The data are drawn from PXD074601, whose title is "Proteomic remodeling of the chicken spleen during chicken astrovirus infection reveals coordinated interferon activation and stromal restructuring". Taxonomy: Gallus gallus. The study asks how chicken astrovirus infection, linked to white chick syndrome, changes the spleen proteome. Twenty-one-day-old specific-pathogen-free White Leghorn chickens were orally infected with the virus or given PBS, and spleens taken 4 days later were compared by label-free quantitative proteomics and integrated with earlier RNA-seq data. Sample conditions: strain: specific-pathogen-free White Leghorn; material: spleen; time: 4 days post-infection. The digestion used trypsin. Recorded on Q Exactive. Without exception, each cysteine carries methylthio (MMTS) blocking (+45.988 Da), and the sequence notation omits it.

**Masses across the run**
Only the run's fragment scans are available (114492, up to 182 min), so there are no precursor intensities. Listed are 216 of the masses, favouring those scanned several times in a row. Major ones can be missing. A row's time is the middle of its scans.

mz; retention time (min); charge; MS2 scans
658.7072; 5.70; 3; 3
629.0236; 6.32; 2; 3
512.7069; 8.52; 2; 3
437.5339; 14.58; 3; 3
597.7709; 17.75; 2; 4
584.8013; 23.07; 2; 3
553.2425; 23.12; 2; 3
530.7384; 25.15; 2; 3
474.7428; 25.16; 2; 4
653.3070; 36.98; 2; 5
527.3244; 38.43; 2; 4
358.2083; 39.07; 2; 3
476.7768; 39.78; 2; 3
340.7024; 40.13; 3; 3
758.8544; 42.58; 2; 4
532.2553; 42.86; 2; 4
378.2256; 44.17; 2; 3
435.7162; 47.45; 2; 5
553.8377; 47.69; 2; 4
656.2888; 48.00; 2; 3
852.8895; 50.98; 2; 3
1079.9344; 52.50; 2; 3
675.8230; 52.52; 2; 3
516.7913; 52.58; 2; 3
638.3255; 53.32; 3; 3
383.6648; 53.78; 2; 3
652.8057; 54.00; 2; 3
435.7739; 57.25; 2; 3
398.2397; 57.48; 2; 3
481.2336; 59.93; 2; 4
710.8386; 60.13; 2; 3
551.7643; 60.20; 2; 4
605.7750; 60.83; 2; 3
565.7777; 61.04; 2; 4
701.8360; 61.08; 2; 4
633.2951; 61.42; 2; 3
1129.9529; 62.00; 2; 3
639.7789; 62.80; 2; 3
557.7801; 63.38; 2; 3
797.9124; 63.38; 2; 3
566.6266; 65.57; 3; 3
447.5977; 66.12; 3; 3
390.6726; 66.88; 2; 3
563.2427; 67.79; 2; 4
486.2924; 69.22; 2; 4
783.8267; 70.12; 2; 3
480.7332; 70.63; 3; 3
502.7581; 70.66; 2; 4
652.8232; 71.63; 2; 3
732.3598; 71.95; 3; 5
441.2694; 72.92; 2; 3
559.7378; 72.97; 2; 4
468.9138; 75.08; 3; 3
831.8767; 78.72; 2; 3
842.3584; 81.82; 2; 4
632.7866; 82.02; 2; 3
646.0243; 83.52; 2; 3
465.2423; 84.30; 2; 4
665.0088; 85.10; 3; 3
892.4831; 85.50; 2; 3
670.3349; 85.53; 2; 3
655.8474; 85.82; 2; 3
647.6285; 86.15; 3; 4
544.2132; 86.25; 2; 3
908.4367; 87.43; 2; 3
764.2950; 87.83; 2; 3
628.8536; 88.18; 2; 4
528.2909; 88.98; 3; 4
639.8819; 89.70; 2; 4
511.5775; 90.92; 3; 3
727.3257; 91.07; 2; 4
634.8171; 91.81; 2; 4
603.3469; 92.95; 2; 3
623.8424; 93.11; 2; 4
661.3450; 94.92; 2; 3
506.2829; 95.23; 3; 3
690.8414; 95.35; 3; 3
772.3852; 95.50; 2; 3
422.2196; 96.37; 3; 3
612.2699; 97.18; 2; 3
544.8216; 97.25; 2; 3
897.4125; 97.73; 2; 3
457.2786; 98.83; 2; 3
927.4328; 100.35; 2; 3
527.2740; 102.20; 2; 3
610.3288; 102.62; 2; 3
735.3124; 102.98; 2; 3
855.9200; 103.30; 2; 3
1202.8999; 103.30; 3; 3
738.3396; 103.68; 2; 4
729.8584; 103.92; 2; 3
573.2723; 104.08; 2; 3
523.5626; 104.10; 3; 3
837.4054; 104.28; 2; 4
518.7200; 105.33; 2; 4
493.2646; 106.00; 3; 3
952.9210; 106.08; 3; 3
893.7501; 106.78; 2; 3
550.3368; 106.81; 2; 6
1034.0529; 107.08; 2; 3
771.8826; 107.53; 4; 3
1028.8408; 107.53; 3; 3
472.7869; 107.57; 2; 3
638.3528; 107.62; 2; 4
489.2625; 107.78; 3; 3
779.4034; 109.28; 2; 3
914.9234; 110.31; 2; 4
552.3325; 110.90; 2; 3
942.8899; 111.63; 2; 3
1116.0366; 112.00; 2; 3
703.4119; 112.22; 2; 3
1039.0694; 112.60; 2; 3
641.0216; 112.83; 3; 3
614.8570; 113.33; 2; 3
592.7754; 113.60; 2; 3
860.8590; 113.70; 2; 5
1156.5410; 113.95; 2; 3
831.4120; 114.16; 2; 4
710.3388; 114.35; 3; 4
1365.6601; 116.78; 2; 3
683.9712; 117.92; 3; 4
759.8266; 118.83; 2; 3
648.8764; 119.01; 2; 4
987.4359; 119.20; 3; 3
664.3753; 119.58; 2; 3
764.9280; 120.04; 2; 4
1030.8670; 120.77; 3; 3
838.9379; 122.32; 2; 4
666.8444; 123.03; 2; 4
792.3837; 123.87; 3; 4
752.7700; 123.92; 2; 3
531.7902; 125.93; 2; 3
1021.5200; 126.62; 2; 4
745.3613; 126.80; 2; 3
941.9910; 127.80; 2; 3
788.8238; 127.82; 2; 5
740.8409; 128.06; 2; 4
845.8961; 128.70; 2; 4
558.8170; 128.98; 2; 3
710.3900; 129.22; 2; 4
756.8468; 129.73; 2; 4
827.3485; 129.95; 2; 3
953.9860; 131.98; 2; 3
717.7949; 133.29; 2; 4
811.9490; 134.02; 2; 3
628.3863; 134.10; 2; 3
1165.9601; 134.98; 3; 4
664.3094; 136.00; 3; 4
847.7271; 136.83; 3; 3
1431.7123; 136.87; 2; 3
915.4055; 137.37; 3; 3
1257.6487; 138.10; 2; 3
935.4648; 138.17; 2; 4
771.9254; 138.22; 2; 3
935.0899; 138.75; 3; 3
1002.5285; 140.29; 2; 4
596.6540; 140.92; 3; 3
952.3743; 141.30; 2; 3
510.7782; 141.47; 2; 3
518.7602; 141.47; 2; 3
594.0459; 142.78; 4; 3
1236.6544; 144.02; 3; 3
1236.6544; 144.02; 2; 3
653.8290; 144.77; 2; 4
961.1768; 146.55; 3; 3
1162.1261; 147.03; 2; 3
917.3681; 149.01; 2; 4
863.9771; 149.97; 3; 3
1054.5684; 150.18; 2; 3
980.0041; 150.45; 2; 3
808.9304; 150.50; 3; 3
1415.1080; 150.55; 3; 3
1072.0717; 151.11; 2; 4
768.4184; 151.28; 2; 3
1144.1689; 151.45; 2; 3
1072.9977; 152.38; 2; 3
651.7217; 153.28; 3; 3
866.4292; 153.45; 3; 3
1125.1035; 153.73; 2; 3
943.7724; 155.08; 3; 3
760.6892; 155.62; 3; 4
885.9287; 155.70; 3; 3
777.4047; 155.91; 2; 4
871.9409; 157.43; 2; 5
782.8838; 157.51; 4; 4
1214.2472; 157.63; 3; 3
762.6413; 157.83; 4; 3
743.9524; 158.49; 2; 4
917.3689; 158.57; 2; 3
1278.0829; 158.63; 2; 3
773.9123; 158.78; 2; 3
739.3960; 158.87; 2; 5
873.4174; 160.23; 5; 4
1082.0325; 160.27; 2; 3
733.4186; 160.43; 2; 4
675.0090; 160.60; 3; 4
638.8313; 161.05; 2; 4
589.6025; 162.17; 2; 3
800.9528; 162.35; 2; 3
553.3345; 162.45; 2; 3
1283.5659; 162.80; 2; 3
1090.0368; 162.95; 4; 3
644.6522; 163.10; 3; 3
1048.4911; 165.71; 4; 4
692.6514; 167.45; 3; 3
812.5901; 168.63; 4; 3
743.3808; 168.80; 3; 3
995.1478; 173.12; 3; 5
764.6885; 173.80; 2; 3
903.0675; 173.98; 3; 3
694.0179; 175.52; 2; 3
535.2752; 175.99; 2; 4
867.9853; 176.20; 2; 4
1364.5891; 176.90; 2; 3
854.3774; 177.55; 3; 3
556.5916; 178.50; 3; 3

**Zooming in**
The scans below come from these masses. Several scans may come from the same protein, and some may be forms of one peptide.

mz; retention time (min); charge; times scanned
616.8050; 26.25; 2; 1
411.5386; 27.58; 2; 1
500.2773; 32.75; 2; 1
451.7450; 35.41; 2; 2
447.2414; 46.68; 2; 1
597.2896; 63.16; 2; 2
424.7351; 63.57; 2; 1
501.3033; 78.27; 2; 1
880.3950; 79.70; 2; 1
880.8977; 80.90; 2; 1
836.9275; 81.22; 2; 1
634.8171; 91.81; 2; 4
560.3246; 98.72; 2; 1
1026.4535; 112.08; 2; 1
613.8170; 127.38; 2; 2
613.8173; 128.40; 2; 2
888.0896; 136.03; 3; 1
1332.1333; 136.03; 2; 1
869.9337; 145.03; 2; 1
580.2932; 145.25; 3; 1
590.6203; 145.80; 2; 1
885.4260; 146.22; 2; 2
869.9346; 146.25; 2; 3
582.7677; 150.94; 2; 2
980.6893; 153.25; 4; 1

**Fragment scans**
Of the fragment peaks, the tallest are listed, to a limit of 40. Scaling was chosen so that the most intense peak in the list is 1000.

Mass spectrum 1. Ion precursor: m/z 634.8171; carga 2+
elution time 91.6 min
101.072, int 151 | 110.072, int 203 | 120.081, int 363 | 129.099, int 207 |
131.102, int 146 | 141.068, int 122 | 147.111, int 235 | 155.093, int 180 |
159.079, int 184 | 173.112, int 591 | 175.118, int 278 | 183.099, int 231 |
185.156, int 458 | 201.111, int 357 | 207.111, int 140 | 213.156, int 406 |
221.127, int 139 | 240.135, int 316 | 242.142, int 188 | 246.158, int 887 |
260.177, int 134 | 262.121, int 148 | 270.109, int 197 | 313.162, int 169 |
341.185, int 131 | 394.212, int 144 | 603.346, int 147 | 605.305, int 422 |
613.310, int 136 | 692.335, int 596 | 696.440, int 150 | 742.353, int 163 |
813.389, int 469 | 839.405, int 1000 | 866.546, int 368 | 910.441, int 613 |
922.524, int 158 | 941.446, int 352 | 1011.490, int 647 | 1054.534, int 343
Assignment: GTVTAFSPFDAR
Reliability: high
Assignments: 839.41 [y7]; 246.16 [y2]; 1011.49 [y9]; 910.44 [y8]; 692.34 [y6]; 605.31 [y5]; 120.08 [Imm-F]; 240.14 [b3-H2O]; 175.12 [y1]; 159.08 [b2]; 341.19 [b4-H2O]; 141.07 [b2-H2O]

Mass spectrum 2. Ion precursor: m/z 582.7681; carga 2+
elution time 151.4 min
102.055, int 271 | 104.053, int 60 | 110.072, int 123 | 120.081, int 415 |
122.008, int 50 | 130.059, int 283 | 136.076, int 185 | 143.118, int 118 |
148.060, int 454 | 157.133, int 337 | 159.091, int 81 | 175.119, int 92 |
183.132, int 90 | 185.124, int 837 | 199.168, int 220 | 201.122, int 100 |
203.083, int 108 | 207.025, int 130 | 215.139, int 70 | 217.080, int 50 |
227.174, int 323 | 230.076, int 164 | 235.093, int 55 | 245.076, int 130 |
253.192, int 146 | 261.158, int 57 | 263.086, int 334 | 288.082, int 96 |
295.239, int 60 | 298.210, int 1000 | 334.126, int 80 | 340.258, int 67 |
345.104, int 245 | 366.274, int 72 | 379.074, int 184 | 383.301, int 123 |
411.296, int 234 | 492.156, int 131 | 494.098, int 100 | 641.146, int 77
Assignment: ALLLLCGGDDE
Reliability: high
Assignments: 298.21 [b3]; 185.12 [b2]; 148.06 [y1]; 157.13 [a2]; 263.09 [y2]; 102.06 [Imm-E]; 345.10 [internal-GGDD]; 411.30 [b4]; 379.07 [internal-CGGD]; 230.08 [internal-GGD]; 492.16 [y5]; 245.08 [y2-H2O]; 383.30 [a4]; 288.08 [internal-GDD]; 641.15 [y6]; 340.26 [internal-LLL]

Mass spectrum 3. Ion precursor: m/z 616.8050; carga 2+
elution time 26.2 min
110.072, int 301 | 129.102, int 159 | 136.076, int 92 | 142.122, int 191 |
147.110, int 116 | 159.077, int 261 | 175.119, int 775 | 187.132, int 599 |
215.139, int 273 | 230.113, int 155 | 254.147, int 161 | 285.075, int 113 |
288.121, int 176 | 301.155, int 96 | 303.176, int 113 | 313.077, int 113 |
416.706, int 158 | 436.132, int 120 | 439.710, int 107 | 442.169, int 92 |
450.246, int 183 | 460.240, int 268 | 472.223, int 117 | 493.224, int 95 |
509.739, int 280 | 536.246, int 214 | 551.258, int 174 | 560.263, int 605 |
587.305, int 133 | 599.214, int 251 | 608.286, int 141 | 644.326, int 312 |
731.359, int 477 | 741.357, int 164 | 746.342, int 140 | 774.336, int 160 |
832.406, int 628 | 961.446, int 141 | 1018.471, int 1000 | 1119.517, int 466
Assignment: ITGETSGHFQR
Reliability: high
Assignments: 1018.47 [y9]; 175.12 [y1]; 832.41 [y7]; 560.26 [y10++]; 731.36 [y6]; 1119.52 [y10]; 644.33 [y5]; 110.07 [Imm-H]; 509.74 [y9++]; 215.14 [b2]; 159.08 [internal-TG]; 450.25 [y3]; 288.12 [internal-TGE]; 551.26 [y10-H2O++]; 254.15 [b3-H2O]; 416.71 [y7++]; 961.45 [y8]; 608.29 [prec-NH3++]; 587.31 [y4]; 472.22 [y8-H2O++]; 303.18 [y2]

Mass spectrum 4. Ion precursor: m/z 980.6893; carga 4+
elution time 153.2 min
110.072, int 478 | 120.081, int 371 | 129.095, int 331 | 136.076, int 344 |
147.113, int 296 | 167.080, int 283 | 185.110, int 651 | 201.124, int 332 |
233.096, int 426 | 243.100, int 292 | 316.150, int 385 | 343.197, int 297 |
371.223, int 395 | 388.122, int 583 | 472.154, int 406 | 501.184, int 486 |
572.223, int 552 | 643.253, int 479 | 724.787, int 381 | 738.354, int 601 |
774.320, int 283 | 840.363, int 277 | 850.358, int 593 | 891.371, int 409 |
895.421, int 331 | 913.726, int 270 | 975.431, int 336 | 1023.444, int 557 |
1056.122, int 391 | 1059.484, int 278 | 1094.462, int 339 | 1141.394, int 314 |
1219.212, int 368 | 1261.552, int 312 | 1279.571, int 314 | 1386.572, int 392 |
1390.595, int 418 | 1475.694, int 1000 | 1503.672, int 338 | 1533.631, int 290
Assignment: EMGDGLQSAGHHMDVYAASIDDILEEEEHYADQLK as its M+3 isotope
Reliability: low
Assignments: 110.07 [Imm-H]; 233.10 [a2]; 1390.60 [y11]; 891.37 [b17-H2O++]; 371.22 [y3-NH3]; 724.79 [b14-H2O++]; 136.08 [Imm-Y]; 1503.67 [y12]; 975.43 [prec-H2O++++]; 1261.55 [y10]; 147.11 [y1]; 774.32 [b15-H2O++]; 1059.48 [y18++]

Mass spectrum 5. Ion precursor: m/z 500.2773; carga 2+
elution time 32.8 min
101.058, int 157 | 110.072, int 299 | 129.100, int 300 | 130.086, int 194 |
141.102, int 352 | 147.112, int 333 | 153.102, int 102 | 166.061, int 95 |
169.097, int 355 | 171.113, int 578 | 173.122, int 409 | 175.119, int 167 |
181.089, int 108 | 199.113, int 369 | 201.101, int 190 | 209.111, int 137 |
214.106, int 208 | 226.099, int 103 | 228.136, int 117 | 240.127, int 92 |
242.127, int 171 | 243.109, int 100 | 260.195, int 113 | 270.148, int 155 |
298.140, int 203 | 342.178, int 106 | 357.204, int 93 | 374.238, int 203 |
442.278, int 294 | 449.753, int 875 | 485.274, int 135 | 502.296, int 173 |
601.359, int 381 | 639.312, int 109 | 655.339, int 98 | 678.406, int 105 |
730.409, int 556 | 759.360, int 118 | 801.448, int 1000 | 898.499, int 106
Assignment: TPAEVQNIK
Reliability: high
Assignments: 801.45 [y7]; 449.75 [y8++]; 171.11 [a2]; 730.41 [y6]; 601.36 [y5]; 169.10 [internal-PA]; 141.10 [internal-PA-CO]; 147.11 [y1]; 374.24 [y3]; 298.14 [internal-PAE]; 130.09 [y1-NH3]; 502.30 [y4]; 270.15 [b3]; 485.27 [y4-NH3]; 228.14 [internal-VQ]; 260.20 [y2]; 639.31 [internal-PAEVQN]; 342.18 [internal-VQN]; 898.50 [y8]; 243.11 [internal-QN]

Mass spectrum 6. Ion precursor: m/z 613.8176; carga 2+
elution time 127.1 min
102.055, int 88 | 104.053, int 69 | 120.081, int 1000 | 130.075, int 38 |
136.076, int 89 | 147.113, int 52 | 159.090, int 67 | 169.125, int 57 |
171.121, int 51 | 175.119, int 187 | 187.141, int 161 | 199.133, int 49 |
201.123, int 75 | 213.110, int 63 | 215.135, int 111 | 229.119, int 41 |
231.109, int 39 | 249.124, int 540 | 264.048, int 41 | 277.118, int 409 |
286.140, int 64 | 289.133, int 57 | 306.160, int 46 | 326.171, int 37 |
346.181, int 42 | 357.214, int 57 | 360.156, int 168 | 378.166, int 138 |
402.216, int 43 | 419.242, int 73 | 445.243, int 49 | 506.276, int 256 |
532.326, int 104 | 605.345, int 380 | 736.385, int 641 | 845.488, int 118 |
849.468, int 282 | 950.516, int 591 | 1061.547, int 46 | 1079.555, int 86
Assignment: FETLMVSLMR
Reliability: high
Assignments: 120.08 [Imm-F]; 736.39 [y6]; 950.52 [y8]; 249.12 [a2]; 277.12 [b2]; 605.35 [y5]; 849.47 [y7]; 506.28 [y4]; 175.12 [y1]; 360.16 [b3-H2O]; 378.17 [b3]; 102.06 [Imm-E]; 1079.56 [y9]; 201.12 [internal-SL]; 419.24 [y3]; 104.05 [Imm-M]; 289.13 [y2-NH3]; 306.16 [y2]; 1061.55 [y9-H2O]; 402.22 [y3-NH3]; 346.18 [internal-TLM]

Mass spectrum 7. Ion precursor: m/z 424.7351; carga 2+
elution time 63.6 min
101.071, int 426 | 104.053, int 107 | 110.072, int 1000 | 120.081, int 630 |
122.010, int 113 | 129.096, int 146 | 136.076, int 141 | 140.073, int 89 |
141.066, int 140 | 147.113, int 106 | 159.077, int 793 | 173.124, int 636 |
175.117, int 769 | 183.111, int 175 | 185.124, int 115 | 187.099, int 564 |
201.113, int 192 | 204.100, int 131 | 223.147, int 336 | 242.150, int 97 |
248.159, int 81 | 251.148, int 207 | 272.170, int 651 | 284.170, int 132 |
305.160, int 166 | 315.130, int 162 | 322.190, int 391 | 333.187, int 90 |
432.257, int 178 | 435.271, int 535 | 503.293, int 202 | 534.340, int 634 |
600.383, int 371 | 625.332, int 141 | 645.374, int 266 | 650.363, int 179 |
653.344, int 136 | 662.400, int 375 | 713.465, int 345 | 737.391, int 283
Assignment: DAQVLFR
Reliability: high
Assignments: 159.08 [a2]; 175.12 [y1]; 534.34 [y4]; 120.08 [Imm-F]; 435.27 [y3]; 101.07 [Imm-Q]; 322.19 [y2]; 662.40 [y5]; 645.37 [y5-NH3]; 305.16 [y2-NH3]; 315.13 [b3]

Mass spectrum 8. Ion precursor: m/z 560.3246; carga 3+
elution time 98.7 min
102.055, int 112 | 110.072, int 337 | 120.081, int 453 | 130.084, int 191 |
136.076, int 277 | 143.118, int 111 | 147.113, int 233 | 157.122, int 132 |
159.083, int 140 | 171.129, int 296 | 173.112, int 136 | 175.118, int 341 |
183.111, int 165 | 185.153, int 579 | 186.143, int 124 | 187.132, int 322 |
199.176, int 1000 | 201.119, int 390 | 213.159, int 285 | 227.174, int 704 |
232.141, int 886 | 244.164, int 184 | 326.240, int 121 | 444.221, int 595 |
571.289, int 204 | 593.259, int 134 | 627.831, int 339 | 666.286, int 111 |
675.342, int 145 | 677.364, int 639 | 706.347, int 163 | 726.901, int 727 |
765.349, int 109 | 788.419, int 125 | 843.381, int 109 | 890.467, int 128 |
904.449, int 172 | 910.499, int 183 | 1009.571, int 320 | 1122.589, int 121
Assignment: LLVVLLQANRDPDGR
Reliability: high
Assignments: 232.14 [y2]; 726.90 [y13++]; 227.17 [b2]; 677.36 [y12++]; 444.22 [y4]; 175.12 [y1]; 627.83 [y11++]; 571.29 [y10++]; 326.24 [b3]

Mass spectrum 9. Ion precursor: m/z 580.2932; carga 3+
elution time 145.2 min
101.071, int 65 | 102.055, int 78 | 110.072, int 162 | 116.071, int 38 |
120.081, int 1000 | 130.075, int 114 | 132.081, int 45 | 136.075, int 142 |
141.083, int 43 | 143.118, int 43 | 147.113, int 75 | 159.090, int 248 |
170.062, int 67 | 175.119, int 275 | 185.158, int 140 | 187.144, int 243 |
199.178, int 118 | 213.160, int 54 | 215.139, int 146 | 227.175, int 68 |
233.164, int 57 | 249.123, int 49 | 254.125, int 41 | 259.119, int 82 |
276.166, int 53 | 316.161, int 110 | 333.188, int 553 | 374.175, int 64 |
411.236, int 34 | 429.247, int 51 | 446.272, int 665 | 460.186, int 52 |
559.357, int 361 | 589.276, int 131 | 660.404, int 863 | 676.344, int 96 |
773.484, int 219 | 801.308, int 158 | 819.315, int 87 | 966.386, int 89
Assignment: WGTDEETFITILGTR
Reliability: high
Assignments: 120.08 [Imm-F]; 660.40 [y6]; 446.27 [y4]; 333.19 [y3]; 559.36 [y5]; 175.12 [y1]; 159.09 [Imm-W]; 187.14 [internal-IT-CO]; 773.48 [y7]; 801.31 [b7-H2O]; 215.14 [internal-IT]; 130.08 [y2-NH3++]; 316.16 [y3-NH3]; 966.39 [b8]; 819.32 [b7]; 102.06 [Imm-E]; 227.18 [internal-IL]; 276.17 [y2]; 460.19 [b4]; 429.25 [y4-NH3]; 249.12 [internal-TF]

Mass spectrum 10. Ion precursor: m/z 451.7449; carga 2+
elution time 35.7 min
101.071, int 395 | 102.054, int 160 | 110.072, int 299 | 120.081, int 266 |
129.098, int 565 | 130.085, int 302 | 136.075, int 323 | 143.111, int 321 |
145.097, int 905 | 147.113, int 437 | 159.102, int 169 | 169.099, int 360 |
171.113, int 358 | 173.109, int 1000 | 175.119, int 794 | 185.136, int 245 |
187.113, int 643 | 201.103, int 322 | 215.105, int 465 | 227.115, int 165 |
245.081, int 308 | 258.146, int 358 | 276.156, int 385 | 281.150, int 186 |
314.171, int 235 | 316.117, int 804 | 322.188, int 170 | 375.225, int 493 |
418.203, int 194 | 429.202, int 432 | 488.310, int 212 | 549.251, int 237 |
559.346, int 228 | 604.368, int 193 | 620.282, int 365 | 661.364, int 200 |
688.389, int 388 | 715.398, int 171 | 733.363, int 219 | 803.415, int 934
Assignment: VDEALVEK
Reliability: high
Assignments: 803.42 [y7]; 316.12 [internal-DEA]; 375.23 [y3]; 215.11 [b2]; 147.11 [y1]; 429.20 [internal-DEAL]; 688.39 [y6]; 276.16 [y2]; 258.15 [y2-H2O]; 130.09 [y1-NH3]; 314.17 [internal-EAL]; 559.35 [y5]; 488.31 [y4]; 102.05 [Imm-E]

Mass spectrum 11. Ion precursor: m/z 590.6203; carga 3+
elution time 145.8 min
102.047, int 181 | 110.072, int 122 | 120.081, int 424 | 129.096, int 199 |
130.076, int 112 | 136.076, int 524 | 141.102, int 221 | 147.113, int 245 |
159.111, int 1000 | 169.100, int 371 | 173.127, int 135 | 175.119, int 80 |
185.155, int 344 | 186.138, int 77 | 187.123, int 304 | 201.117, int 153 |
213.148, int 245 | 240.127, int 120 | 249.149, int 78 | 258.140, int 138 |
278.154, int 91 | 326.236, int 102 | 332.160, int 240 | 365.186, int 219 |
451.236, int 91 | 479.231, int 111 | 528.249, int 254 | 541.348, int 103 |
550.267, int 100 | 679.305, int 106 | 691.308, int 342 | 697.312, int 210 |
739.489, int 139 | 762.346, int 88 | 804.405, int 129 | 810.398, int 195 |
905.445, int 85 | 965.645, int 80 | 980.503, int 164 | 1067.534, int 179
Assignment: SVPAYFAETLYYSMK
Reliability: high
Assignments: 159.11 [a2]; 136.08 [Imm-Y]; 120.08 [Imm-F]; 169.10 [b2-H2O]; 691.31 [y5]; 528.25 [y4]; 147.11 [y1]; 332.16 [internal-PAY]; 365.19 [y3]; 804.41 [y6]; 479.23 [internal-PAYF]; 679.31 [internal-PAYFAE]; 550.27 [internal-PAYFA]; 278.15 [y2]; 905.45 [y7]

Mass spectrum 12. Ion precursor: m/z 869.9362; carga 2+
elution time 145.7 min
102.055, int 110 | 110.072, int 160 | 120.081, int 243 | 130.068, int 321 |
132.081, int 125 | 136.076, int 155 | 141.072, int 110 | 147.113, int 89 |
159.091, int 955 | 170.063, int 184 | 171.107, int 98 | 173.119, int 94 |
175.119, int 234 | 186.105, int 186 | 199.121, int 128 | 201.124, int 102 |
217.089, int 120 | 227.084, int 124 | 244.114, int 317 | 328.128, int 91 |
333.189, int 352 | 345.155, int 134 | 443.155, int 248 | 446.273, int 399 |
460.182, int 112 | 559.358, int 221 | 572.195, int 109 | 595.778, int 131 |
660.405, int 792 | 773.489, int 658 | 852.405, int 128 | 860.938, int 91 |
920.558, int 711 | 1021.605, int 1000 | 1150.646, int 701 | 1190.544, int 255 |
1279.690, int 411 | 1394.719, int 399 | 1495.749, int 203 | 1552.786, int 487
The same neutral mass as scan 9, in a different charge state and at about the same time. Shared peaks include scan 9's b4, y1, y3, y4, y5, y6 and y7.
Assignment: WGTDEETFITILGTR
Reliability: high
Assignments: 1021.61 [y9]; 159.09 [Imm-W]; 660.41 [y6]; 920.56 [y8]; 1150.65 [y10]; 773.49 [y7]; 1552.79 [y14]; 1279.69 [y11]; 446.27 [y4]; 1394.72 [y12]; 333.19 [y3]; 120.08 [Imm-F]; 175.12 [y1]; 559.36 [y5]; 345.16 [b3]; 460.18 [b4]; 102.06 [Imm-E]; 860.94 [prec-H2O++]

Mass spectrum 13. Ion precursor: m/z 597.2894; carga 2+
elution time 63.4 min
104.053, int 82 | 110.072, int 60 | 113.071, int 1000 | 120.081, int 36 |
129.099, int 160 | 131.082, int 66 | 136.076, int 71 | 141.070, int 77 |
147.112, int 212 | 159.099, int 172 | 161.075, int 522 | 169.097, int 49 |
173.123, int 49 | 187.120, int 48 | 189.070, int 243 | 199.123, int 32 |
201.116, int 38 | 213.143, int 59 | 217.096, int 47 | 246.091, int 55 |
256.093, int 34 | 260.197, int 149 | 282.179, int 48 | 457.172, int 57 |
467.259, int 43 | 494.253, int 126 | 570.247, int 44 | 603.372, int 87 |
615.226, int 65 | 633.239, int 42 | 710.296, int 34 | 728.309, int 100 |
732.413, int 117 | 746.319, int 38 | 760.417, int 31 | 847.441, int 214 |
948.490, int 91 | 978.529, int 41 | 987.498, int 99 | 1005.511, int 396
Assignment: GMGTDEETILK
Reliability: high
Assignments: 161.08 [a2]; 1005.51 [y9]; 189.07 [b2]; 847.44 [y7]; 147.11 [y1]; 260.20 [y2]; 494.25 [y9-H2O++]; 732.41 [y6]; 987.50 [y9-H2O]; 948.49 [y8]; 603.37 [y5]; 104.05 [Imm-M]; 246.09 [b3]

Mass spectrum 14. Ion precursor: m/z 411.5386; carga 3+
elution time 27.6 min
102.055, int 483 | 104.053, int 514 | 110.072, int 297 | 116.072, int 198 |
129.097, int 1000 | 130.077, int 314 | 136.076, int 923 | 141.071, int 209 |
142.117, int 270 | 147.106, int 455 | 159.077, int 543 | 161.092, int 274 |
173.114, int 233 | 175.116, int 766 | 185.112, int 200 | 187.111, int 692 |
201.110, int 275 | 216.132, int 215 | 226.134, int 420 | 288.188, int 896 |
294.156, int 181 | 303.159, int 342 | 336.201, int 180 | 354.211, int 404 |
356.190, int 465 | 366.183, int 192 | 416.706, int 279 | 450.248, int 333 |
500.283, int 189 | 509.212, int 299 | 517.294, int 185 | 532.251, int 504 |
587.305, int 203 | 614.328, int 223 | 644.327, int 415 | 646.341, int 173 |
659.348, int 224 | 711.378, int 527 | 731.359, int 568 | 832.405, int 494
Same neutral mass as scan 3, in a different charge state. The peaks in common include that scan's y3, y4, y5, y6, y7 and y7++.
Assignment: ITGETSGHFQR
Reliability: high
Assignments: 731.36 [y6]; 832.41 [y7]; 102.06 [Imm-E]; 644.33 [y5]; 450.25 [y3]; 110.07 [Imm-H]; 416.71 [y7++]; 587.31 [y4]; 366.18 [y6++]; 294.16 [y4++]

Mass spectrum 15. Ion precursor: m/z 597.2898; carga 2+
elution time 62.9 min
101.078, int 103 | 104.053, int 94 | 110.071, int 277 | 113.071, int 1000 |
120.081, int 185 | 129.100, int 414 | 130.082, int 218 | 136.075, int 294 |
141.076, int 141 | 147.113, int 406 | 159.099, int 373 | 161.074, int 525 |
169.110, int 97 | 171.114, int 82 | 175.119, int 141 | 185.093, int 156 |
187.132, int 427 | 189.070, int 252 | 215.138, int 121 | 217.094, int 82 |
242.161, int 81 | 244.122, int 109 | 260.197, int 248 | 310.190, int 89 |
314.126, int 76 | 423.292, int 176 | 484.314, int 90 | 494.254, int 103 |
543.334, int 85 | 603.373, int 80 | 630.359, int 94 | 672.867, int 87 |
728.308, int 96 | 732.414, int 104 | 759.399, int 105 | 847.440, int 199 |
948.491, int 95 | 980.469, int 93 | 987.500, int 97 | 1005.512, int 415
The same precursor as scan 13. Shared peaks include that scan's b2, y1, y2, y5, y6, y7, y8 and y9.
Assignment: GMGTDEETILK
Reliability: high
Assignments: 161.07 [a2]; 1005.51 [y9]; 147.11 [y1]; 189.07 [b2]; 260.20 [y2]; 847.44 [y7]; 732.41 [y6]; 494.25 [y9-H2O++]; 987.50 [y9-H2O]; 948.49 [y8]; 104.05 [Imm-M]; 603.37 [y5]

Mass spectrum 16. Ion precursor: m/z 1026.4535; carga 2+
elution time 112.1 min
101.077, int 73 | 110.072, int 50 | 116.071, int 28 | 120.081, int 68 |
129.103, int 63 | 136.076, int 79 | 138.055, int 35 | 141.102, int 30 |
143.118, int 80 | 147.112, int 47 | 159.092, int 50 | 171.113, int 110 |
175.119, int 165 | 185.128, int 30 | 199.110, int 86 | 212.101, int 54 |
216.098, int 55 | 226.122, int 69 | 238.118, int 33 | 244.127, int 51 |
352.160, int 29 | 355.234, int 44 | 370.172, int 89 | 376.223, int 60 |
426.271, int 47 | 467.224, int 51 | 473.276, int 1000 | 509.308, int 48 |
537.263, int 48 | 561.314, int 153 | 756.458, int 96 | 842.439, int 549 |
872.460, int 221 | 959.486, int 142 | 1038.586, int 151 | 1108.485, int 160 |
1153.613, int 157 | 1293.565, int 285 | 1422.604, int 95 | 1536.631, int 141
Assignment: AVESQNEGQCSPVDSLWR as its M+1 isotope
Reliability: high
Assignments: 1293.57 [y11]; 872.46 [y7]; 175.12 [y1]; 1108.49 [y9]; 561.31 [y4]; 959.49 [y8]; 1536.63 [y13]; 171.11 [b2]; 1422.60 [y12]; 143.12 [a2]; 159.09 [Imm-W]

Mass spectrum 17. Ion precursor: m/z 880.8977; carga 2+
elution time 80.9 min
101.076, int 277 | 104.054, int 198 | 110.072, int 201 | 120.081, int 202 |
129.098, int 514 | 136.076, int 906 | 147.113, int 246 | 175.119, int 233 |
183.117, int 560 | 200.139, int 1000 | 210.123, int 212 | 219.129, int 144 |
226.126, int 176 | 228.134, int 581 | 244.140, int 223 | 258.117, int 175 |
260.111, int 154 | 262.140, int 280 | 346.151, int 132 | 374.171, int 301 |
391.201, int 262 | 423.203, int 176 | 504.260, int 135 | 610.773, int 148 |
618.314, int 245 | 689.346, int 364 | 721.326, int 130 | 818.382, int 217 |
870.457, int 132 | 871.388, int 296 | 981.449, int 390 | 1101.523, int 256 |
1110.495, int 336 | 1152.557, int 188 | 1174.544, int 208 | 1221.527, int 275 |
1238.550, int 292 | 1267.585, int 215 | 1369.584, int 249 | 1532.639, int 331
Assignment: QVYMQEYEANLEDK as its M+1 isotope
Reliability: high
Assignments: 200.14 [a2]; 136.08 [Imm-Y]; 228.13 [b2]; 981.45 [y8]; 689.35 [y6]; 1110.50 [y9]; 1532.64 [y12]; 374.17 [b3-NH3]; 871.39 [prec-H2O++]; 1238.55 [y10]; 262.14 [y2]; 1221.53 [y10-NH3]; 391.20 [b3]; 1369.58 [b11]; 147.11 [y1]; 618.31 [y5]; 818.38 [y7]; 210.12 [b2-H2O]; 104.05 [Imm-M]; 610.77 [y10-H2O++]; 504.26 [y4]

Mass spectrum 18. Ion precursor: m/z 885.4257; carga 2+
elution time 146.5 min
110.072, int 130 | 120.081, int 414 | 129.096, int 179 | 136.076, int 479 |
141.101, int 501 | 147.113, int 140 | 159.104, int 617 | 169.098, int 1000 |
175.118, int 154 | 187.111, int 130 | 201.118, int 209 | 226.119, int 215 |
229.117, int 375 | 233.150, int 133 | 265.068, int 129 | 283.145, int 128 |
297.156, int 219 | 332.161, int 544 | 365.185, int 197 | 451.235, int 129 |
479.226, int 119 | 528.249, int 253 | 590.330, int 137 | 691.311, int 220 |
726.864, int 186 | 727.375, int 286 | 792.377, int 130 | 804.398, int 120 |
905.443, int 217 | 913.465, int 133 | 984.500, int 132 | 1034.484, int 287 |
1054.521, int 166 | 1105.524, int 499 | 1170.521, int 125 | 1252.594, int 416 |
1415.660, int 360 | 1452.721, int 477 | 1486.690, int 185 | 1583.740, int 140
Same neutral mass as scan 11, at another charge. The peaks in common include that scan's y1, y3, y4, y5, y6 and y7.
Assignment: SVPAYFAETLYYSMK
Reliability: high
Assignments: 169.10 [b2-H2O]; 332.16 [internal-PAY]; 1105.52 [y9]; 136.08 [Imm-Y]; 1252.59 [y10]; 120.08 [Imm-F]; 1415.66 [y11]; 1034.48 [y8]; 528.25 [y4]; 691.31 [y5]; 905.44 [y7]; 365.19 [y3]; 1486.69 [y12]; 1583.74 [y13]; 147.11 [y1]; 187.11 [b2]; 792.38 [y13++]; 804.40 [y6]; 479.23 [internal-PAYF]

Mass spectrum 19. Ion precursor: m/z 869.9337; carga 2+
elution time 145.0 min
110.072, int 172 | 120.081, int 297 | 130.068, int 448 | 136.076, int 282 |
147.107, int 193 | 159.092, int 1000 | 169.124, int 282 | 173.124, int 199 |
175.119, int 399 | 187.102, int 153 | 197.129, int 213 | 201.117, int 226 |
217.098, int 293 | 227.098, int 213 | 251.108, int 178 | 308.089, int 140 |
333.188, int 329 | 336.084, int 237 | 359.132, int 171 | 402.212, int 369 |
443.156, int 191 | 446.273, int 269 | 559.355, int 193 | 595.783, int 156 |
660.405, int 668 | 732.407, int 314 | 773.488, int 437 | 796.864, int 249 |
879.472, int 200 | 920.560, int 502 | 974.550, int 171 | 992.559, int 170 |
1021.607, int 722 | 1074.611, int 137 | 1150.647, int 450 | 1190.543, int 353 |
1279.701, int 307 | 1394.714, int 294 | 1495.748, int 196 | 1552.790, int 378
The same neutral mass as scan 9, at another charge and at about the same time. Recurring here: scan 9's y1, y3, y4, y5, y6 and y7.
Assignment: WGTDEETFITILGTR
Reliability: high
Assignments: 159.09 [Imm-W]; 1021.61 [y9]; 660.41 [y6]; 920.56 [y8]; 1150.65 [y10]; 773.49 [y7]; 175.12 [y1]; 1552.79 [y14]; 333.19 [y3]; 1279.70 [y11]; 120.08 [Imm-F]; 1394.71 [y12]; 446.27 [y4]; 1495.75 [y13]; 559.36 [y5]

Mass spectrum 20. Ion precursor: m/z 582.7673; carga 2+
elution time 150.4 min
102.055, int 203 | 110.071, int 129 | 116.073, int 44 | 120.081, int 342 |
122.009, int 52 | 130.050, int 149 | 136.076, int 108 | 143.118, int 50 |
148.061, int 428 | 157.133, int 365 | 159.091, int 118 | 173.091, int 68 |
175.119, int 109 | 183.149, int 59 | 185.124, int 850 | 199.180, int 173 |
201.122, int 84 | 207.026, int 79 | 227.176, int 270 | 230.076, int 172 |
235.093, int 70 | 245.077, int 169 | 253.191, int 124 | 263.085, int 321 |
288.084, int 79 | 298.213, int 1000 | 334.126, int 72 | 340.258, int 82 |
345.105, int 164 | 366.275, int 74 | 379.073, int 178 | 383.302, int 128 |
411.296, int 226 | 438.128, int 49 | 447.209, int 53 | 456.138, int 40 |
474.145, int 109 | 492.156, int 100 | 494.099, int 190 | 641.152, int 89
Same precursor as scan 2. Recurring here: scan 2's b3, b4, y1, y2, y5 and y6.
Assignment: ALLLLCGGDDE
Reliability: high
Assignments: 298.21 [b3]; 148.06 [y1]; 157.13 [a2]; 263.09 [y2]; 227.18 [internal-LL]; 411.30 [b4]; 102.06 [Imm-E]; 379.07 [internal-CGGD]; 199.18 [internal-LL-CO]; 230.08 [internal-GGD]; 245.08 [y2-H2O]; 345.11 [internal-GGDD]; 130.05 [y1-H2O]; 383.30 [a4]; 474.15 [y5-H2O]; 492.16 [y5]; 641.15 [y6]; 340.26 [internal-LLL]; 288.08 [internal-GDD]; 207.03 [internal-CG]

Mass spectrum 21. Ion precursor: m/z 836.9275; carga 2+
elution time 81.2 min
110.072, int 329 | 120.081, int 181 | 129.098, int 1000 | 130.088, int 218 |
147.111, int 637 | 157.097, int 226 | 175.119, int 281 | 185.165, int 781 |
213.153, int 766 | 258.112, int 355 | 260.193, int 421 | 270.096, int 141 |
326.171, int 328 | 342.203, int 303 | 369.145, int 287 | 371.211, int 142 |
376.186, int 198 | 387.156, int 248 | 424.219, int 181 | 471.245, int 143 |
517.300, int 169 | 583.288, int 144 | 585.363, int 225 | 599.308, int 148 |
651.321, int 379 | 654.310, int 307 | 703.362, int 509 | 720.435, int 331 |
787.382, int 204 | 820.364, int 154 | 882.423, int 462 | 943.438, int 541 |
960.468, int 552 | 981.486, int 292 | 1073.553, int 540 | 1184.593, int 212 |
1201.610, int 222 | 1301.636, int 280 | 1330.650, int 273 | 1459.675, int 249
Assignment: VLEEQIQEGEEQLK as its M+1 isotope
Reliability: high
Assignments: 185.17 [a2]; 147.11 [y1]; 960.47 [y8]; 943.44 [y8-NH3]; 1073.55 [y9]; 703.36 [y6]; 260.19 [y2]; 342.20 [b3]; 1330.65 [y11]; 1459.68 [y12]; 1201.61 [y10]; 130.09 [y1-NH3]; 1184.59 [y10-NH3]; 517.30 [y4]; 599.31 [b5]; 471.25 [b4]

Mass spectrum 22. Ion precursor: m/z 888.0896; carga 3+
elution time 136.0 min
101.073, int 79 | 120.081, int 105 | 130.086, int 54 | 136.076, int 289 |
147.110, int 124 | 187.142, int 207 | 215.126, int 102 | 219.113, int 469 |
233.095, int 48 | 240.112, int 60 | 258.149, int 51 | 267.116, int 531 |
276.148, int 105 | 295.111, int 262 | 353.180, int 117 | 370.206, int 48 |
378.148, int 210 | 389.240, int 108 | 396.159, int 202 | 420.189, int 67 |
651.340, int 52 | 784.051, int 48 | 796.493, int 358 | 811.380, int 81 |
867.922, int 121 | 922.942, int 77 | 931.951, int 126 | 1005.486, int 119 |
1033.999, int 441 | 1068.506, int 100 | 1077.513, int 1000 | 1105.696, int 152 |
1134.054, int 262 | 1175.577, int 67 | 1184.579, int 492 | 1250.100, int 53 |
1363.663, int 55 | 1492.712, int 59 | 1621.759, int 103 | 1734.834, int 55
Assignment: YMTISGFQIEETIDRETSGDLEK
Reliability: high
Assignments: 1077.51 [y19++]; 267.12 [a2]; 1184.58 [y21++]; 1034.00 [y18++]; 136.08 [Imm-Y]; 295.11 [b2]; 1134.05 [y20++]; 378.15 [b3-H2O]; 396.16 [b3]; 931.95 [y16++]; 867.92 [y15++]; 1005.49 [y17++]; 389.24 [y3]; 120.08 [Imm-F]; 1621.76 [y14]; 1068.51 [y19-H2O++]; 811.38 [y14++]; 922.94 [y16-H2O++]; 420.19 [internal-SGFQ]; 1175.58 [y21-H2O++]; 1492.71 [y13]; 1363.66 [y12]; 1734.83 [y15]; 130.09 [y1-NH3]; 1250.10 [y22++]; 233.10 [internal-MT]

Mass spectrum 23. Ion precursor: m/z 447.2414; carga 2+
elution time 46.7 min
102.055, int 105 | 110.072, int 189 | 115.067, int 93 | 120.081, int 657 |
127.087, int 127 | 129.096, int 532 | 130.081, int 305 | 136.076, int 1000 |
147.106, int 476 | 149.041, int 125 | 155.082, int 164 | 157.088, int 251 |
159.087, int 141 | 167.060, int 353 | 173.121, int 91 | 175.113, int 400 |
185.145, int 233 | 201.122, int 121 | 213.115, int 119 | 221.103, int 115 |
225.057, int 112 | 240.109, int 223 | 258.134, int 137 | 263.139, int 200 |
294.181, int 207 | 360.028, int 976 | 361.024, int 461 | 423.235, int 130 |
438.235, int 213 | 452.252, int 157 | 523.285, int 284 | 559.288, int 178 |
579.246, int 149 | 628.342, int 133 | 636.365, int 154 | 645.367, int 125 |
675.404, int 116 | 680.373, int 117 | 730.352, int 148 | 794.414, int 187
Assignment: QEIASAFK
Reliability: high
Assignments: 120.08 [Imm-F]; 523.29 [y5]; 438.24 [prec-H2O++]; 294.18 [y2]; 452.25 [y4]; 636.37 [y6]; 730.35 [b7-NH3]; 102.06 [Imm-E]

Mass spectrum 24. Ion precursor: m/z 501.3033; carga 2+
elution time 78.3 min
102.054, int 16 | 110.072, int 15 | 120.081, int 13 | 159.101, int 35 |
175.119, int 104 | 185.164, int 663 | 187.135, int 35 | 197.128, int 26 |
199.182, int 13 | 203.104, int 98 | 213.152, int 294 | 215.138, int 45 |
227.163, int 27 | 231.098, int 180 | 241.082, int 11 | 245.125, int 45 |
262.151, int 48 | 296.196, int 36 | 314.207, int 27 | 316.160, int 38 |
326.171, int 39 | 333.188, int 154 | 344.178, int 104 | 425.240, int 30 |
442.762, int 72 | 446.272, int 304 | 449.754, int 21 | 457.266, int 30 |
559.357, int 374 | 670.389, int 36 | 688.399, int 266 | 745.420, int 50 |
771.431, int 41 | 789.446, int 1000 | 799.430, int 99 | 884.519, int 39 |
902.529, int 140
Assignment: VLTEILASR
Reliability: high
Assignments: 789.45 [y7]; 185.16 [a2]; 559.36 [y5]; 446.27 [y4]; 688.40 [y6]; 231.10 [internal-TE]; 333.19 [y3]; 902.53 [y8]; 175.12 [y1]; 203.10 [internal-TE-CO]; 442.76 [y8-H2O++]; 262.15 [y2]; 215.14 [internal-LT]; 245.13 [y2-NH3]; 771.43 [y7-H2O]; 884.52 [y8-H2O]; 316.16 [y3-NH3]; 670.39 [y6-H2O]; 296.20 [b3-H2O]; 457.27 [internal-LTEI]; 425.24 [b4-H2O]; 314.21 [b3]; 197.13 [internal-LT-H2O]; 102.05 [Imm-E]

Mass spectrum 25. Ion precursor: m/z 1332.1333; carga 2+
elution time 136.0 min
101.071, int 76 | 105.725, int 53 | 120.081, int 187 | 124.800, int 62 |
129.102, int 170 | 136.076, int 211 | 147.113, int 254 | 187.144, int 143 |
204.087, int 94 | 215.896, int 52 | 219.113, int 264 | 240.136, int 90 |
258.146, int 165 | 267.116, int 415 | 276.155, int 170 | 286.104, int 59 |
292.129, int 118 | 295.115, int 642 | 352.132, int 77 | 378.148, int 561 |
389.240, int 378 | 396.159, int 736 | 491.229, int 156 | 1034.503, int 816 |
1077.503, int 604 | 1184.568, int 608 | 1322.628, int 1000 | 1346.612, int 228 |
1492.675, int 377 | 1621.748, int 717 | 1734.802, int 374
Assignment: YMTISGFQIEETIDRETSGDLEK as its M+1 isotope
Reliability: fairly high
Assignments: 1322.63 [prec-H2O++]; 1034.50 [y9]; 396.16 [b3]; 1621.75 [y14]; 295.12 [b2]; 1184.57 [y21++]; 1077.50 [y19++]; 378.15 [b3-H2O]; 267.12 [a2]; 389.24 [y3]; 147.11 [y1]; 136.08 [Imm-Y]; 120.08 [Imm-F]; 129.10 [y1-H2O]; 276.16 [y2]; 258.15 [y2-H2O]; 491.23 [b4-H2O]; 292.13 [internal-SGF]; 101.07 [Imm-Q]

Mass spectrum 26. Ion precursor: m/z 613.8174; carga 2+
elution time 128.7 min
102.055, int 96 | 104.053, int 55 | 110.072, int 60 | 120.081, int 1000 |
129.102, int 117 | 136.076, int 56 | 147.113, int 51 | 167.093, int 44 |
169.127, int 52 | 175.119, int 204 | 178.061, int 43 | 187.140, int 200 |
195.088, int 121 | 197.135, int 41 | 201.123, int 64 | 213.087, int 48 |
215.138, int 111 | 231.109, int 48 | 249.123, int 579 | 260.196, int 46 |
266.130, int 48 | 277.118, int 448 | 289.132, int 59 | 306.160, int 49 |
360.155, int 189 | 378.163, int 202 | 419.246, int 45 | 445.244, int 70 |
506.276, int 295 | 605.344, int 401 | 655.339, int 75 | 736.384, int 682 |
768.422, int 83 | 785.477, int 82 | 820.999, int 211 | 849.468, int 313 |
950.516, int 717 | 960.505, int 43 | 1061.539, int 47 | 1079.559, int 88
Same precursor as scan 6, but 2 min later. Shared peaks include scan 6's y2, y3, y4, y5, y6, y7, y8 and y9.
Assignment: FETLMVSLMR
Reliability: high
Assignments: 120.08 [Imm-F]; 950.52 [y8]; 736.38 [y6]; 249.12 [a2]; 277.12 [b2]; 605.34 [y5]; 849.47 [y7]; 506.28 [y4]; 175.12 [y1]; 378.16 [b3]; 360.16 [b3-H2O]; 215.14 [internal-TL]; 102.06 [Imm-E]; 1079.56 [y9]; 201.12 [internal-SL]; 289.13 [y2-NH3]; 104.05 [Imm-M]; 306.16 [y2]; 1061.54 [y9-H2O]; 419.25 [y3]

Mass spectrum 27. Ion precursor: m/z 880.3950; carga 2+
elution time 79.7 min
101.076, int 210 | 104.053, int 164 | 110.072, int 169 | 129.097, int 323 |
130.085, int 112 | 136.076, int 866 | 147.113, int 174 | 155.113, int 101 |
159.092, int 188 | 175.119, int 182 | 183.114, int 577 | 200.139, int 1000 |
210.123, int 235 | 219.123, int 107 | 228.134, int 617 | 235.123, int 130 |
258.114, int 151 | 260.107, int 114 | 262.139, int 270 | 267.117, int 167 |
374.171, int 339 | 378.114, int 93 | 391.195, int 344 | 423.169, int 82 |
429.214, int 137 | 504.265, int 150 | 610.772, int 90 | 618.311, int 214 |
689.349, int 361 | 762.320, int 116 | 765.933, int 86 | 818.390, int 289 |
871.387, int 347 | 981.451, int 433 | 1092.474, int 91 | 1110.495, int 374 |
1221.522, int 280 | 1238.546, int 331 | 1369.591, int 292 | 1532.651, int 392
Assignment: QVYMQEYEANLEDK
Reliability: high
Assignments: 200.14 [a2]; 136.08 [Imm-Y]; 228.13 [b2]; 981.45 [y8]; 1532.65 [y12]; 1110.50 [y9]; 689.35 [y6]; 871.39 [prec-H2O++]; 391.20 [b3]; 374.17 [b3-NH3]; 1238.55 [y10]; 1369.59 [b11]; 818.39 [y7]; 1221.52 [y10-NH3]; 262.14 [y2]; 210.12 [b2-H2O]; 618.31 [y5]; 147.11 [y1]; 104.05 [Imm-M]; 504.27 [y4]; 762.32 [b6-NH3]; 260.11 [internal-MQ]; 130.09 [y1-NH3]; 1092.47 [y9-H2O]; 610.77 [y10-H2O++]; 423.17 [internal-YMQ]

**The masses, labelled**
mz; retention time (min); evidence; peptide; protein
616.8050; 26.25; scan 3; ITGETSGHFQR; ANXA5
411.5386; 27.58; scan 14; ITGETSGHFQR; ANXA5
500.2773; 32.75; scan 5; TPAEVQNIK; ANXA5
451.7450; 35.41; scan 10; VDEALVEK; ANXA5
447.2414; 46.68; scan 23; QEIASAFK; ANXA5
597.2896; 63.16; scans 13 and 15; GMGTDEETILK; ANXA5
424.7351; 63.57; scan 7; DAQVLFR; ANXA5
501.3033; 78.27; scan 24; VLTEILASR; ANXA5
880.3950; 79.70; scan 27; QVYMQEYEANLEDK; ANXA5
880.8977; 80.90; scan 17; QVYMQEYEANLEDK as its M+1 isotope; ANXA5
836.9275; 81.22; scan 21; VLEEQIQEGEEQLK as its M+1 isotope; SNX4
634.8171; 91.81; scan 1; GTVTAFSPFDAR; ANXA5
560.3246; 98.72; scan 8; LLVVLLQANRDPDGR; ANXA5
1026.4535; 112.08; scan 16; AVESQNEGQCSPVDSLWR as its M+1 isotope; SNX4
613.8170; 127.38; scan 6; FETLMVSLMR; ANXA5
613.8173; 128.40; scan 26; FETLMVSLMR; ANXA5
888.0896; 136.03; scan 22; YMTISGFQIEETIDRETSGDLEK; ANXA5
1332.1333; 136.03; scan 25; YMTISGFQIEETIDRETSGDLEK as its M+1 isotope; ANXA5
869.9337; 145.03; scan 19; WGTDEETFITILGTR; ANXA5
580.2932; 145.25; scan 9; WGTDEETFITILGTR; ANXA5
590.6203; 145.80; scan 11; SVPAYFAETLYYSMK; ANXA5
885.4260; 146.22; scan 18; SVPAYFAETLYYSMK; ANXA5
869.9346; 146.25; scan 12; WGTDEETFITILGTR; ANXA5
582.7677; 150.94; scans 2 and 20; ALLLLCGGDDE; ANXA5
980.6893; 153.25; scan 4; EMGDGLQSAGHHMDVYAASIDDILEEEEHYADQLK as its M+3 isotope (uncertain); SNX4, if the peptide is right

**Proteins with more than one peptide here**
- Scans 1, 2, 3, 5, 6, 7, 8, 9, 10, 11, 12, 13, 14, 15, 17, 18, 19, 20, 22, 23, 24, 25, 26 and 27: 15 peptides of Annexin A5 (ANXA5, P17153). These scans cover residues 7-18, 30-40, 51-58, 77-86, 109-181, 187-201, 213-235, 246-260 and 311-321 of its 321 residues.
- Scans 16 and 21: 2 peptides of Sorting nexin 4 (SNX4, A0A8V0ZEP8). These scans cover residues 158-175 and 447-460 of its 520 residues. Scan 4 may belong here too.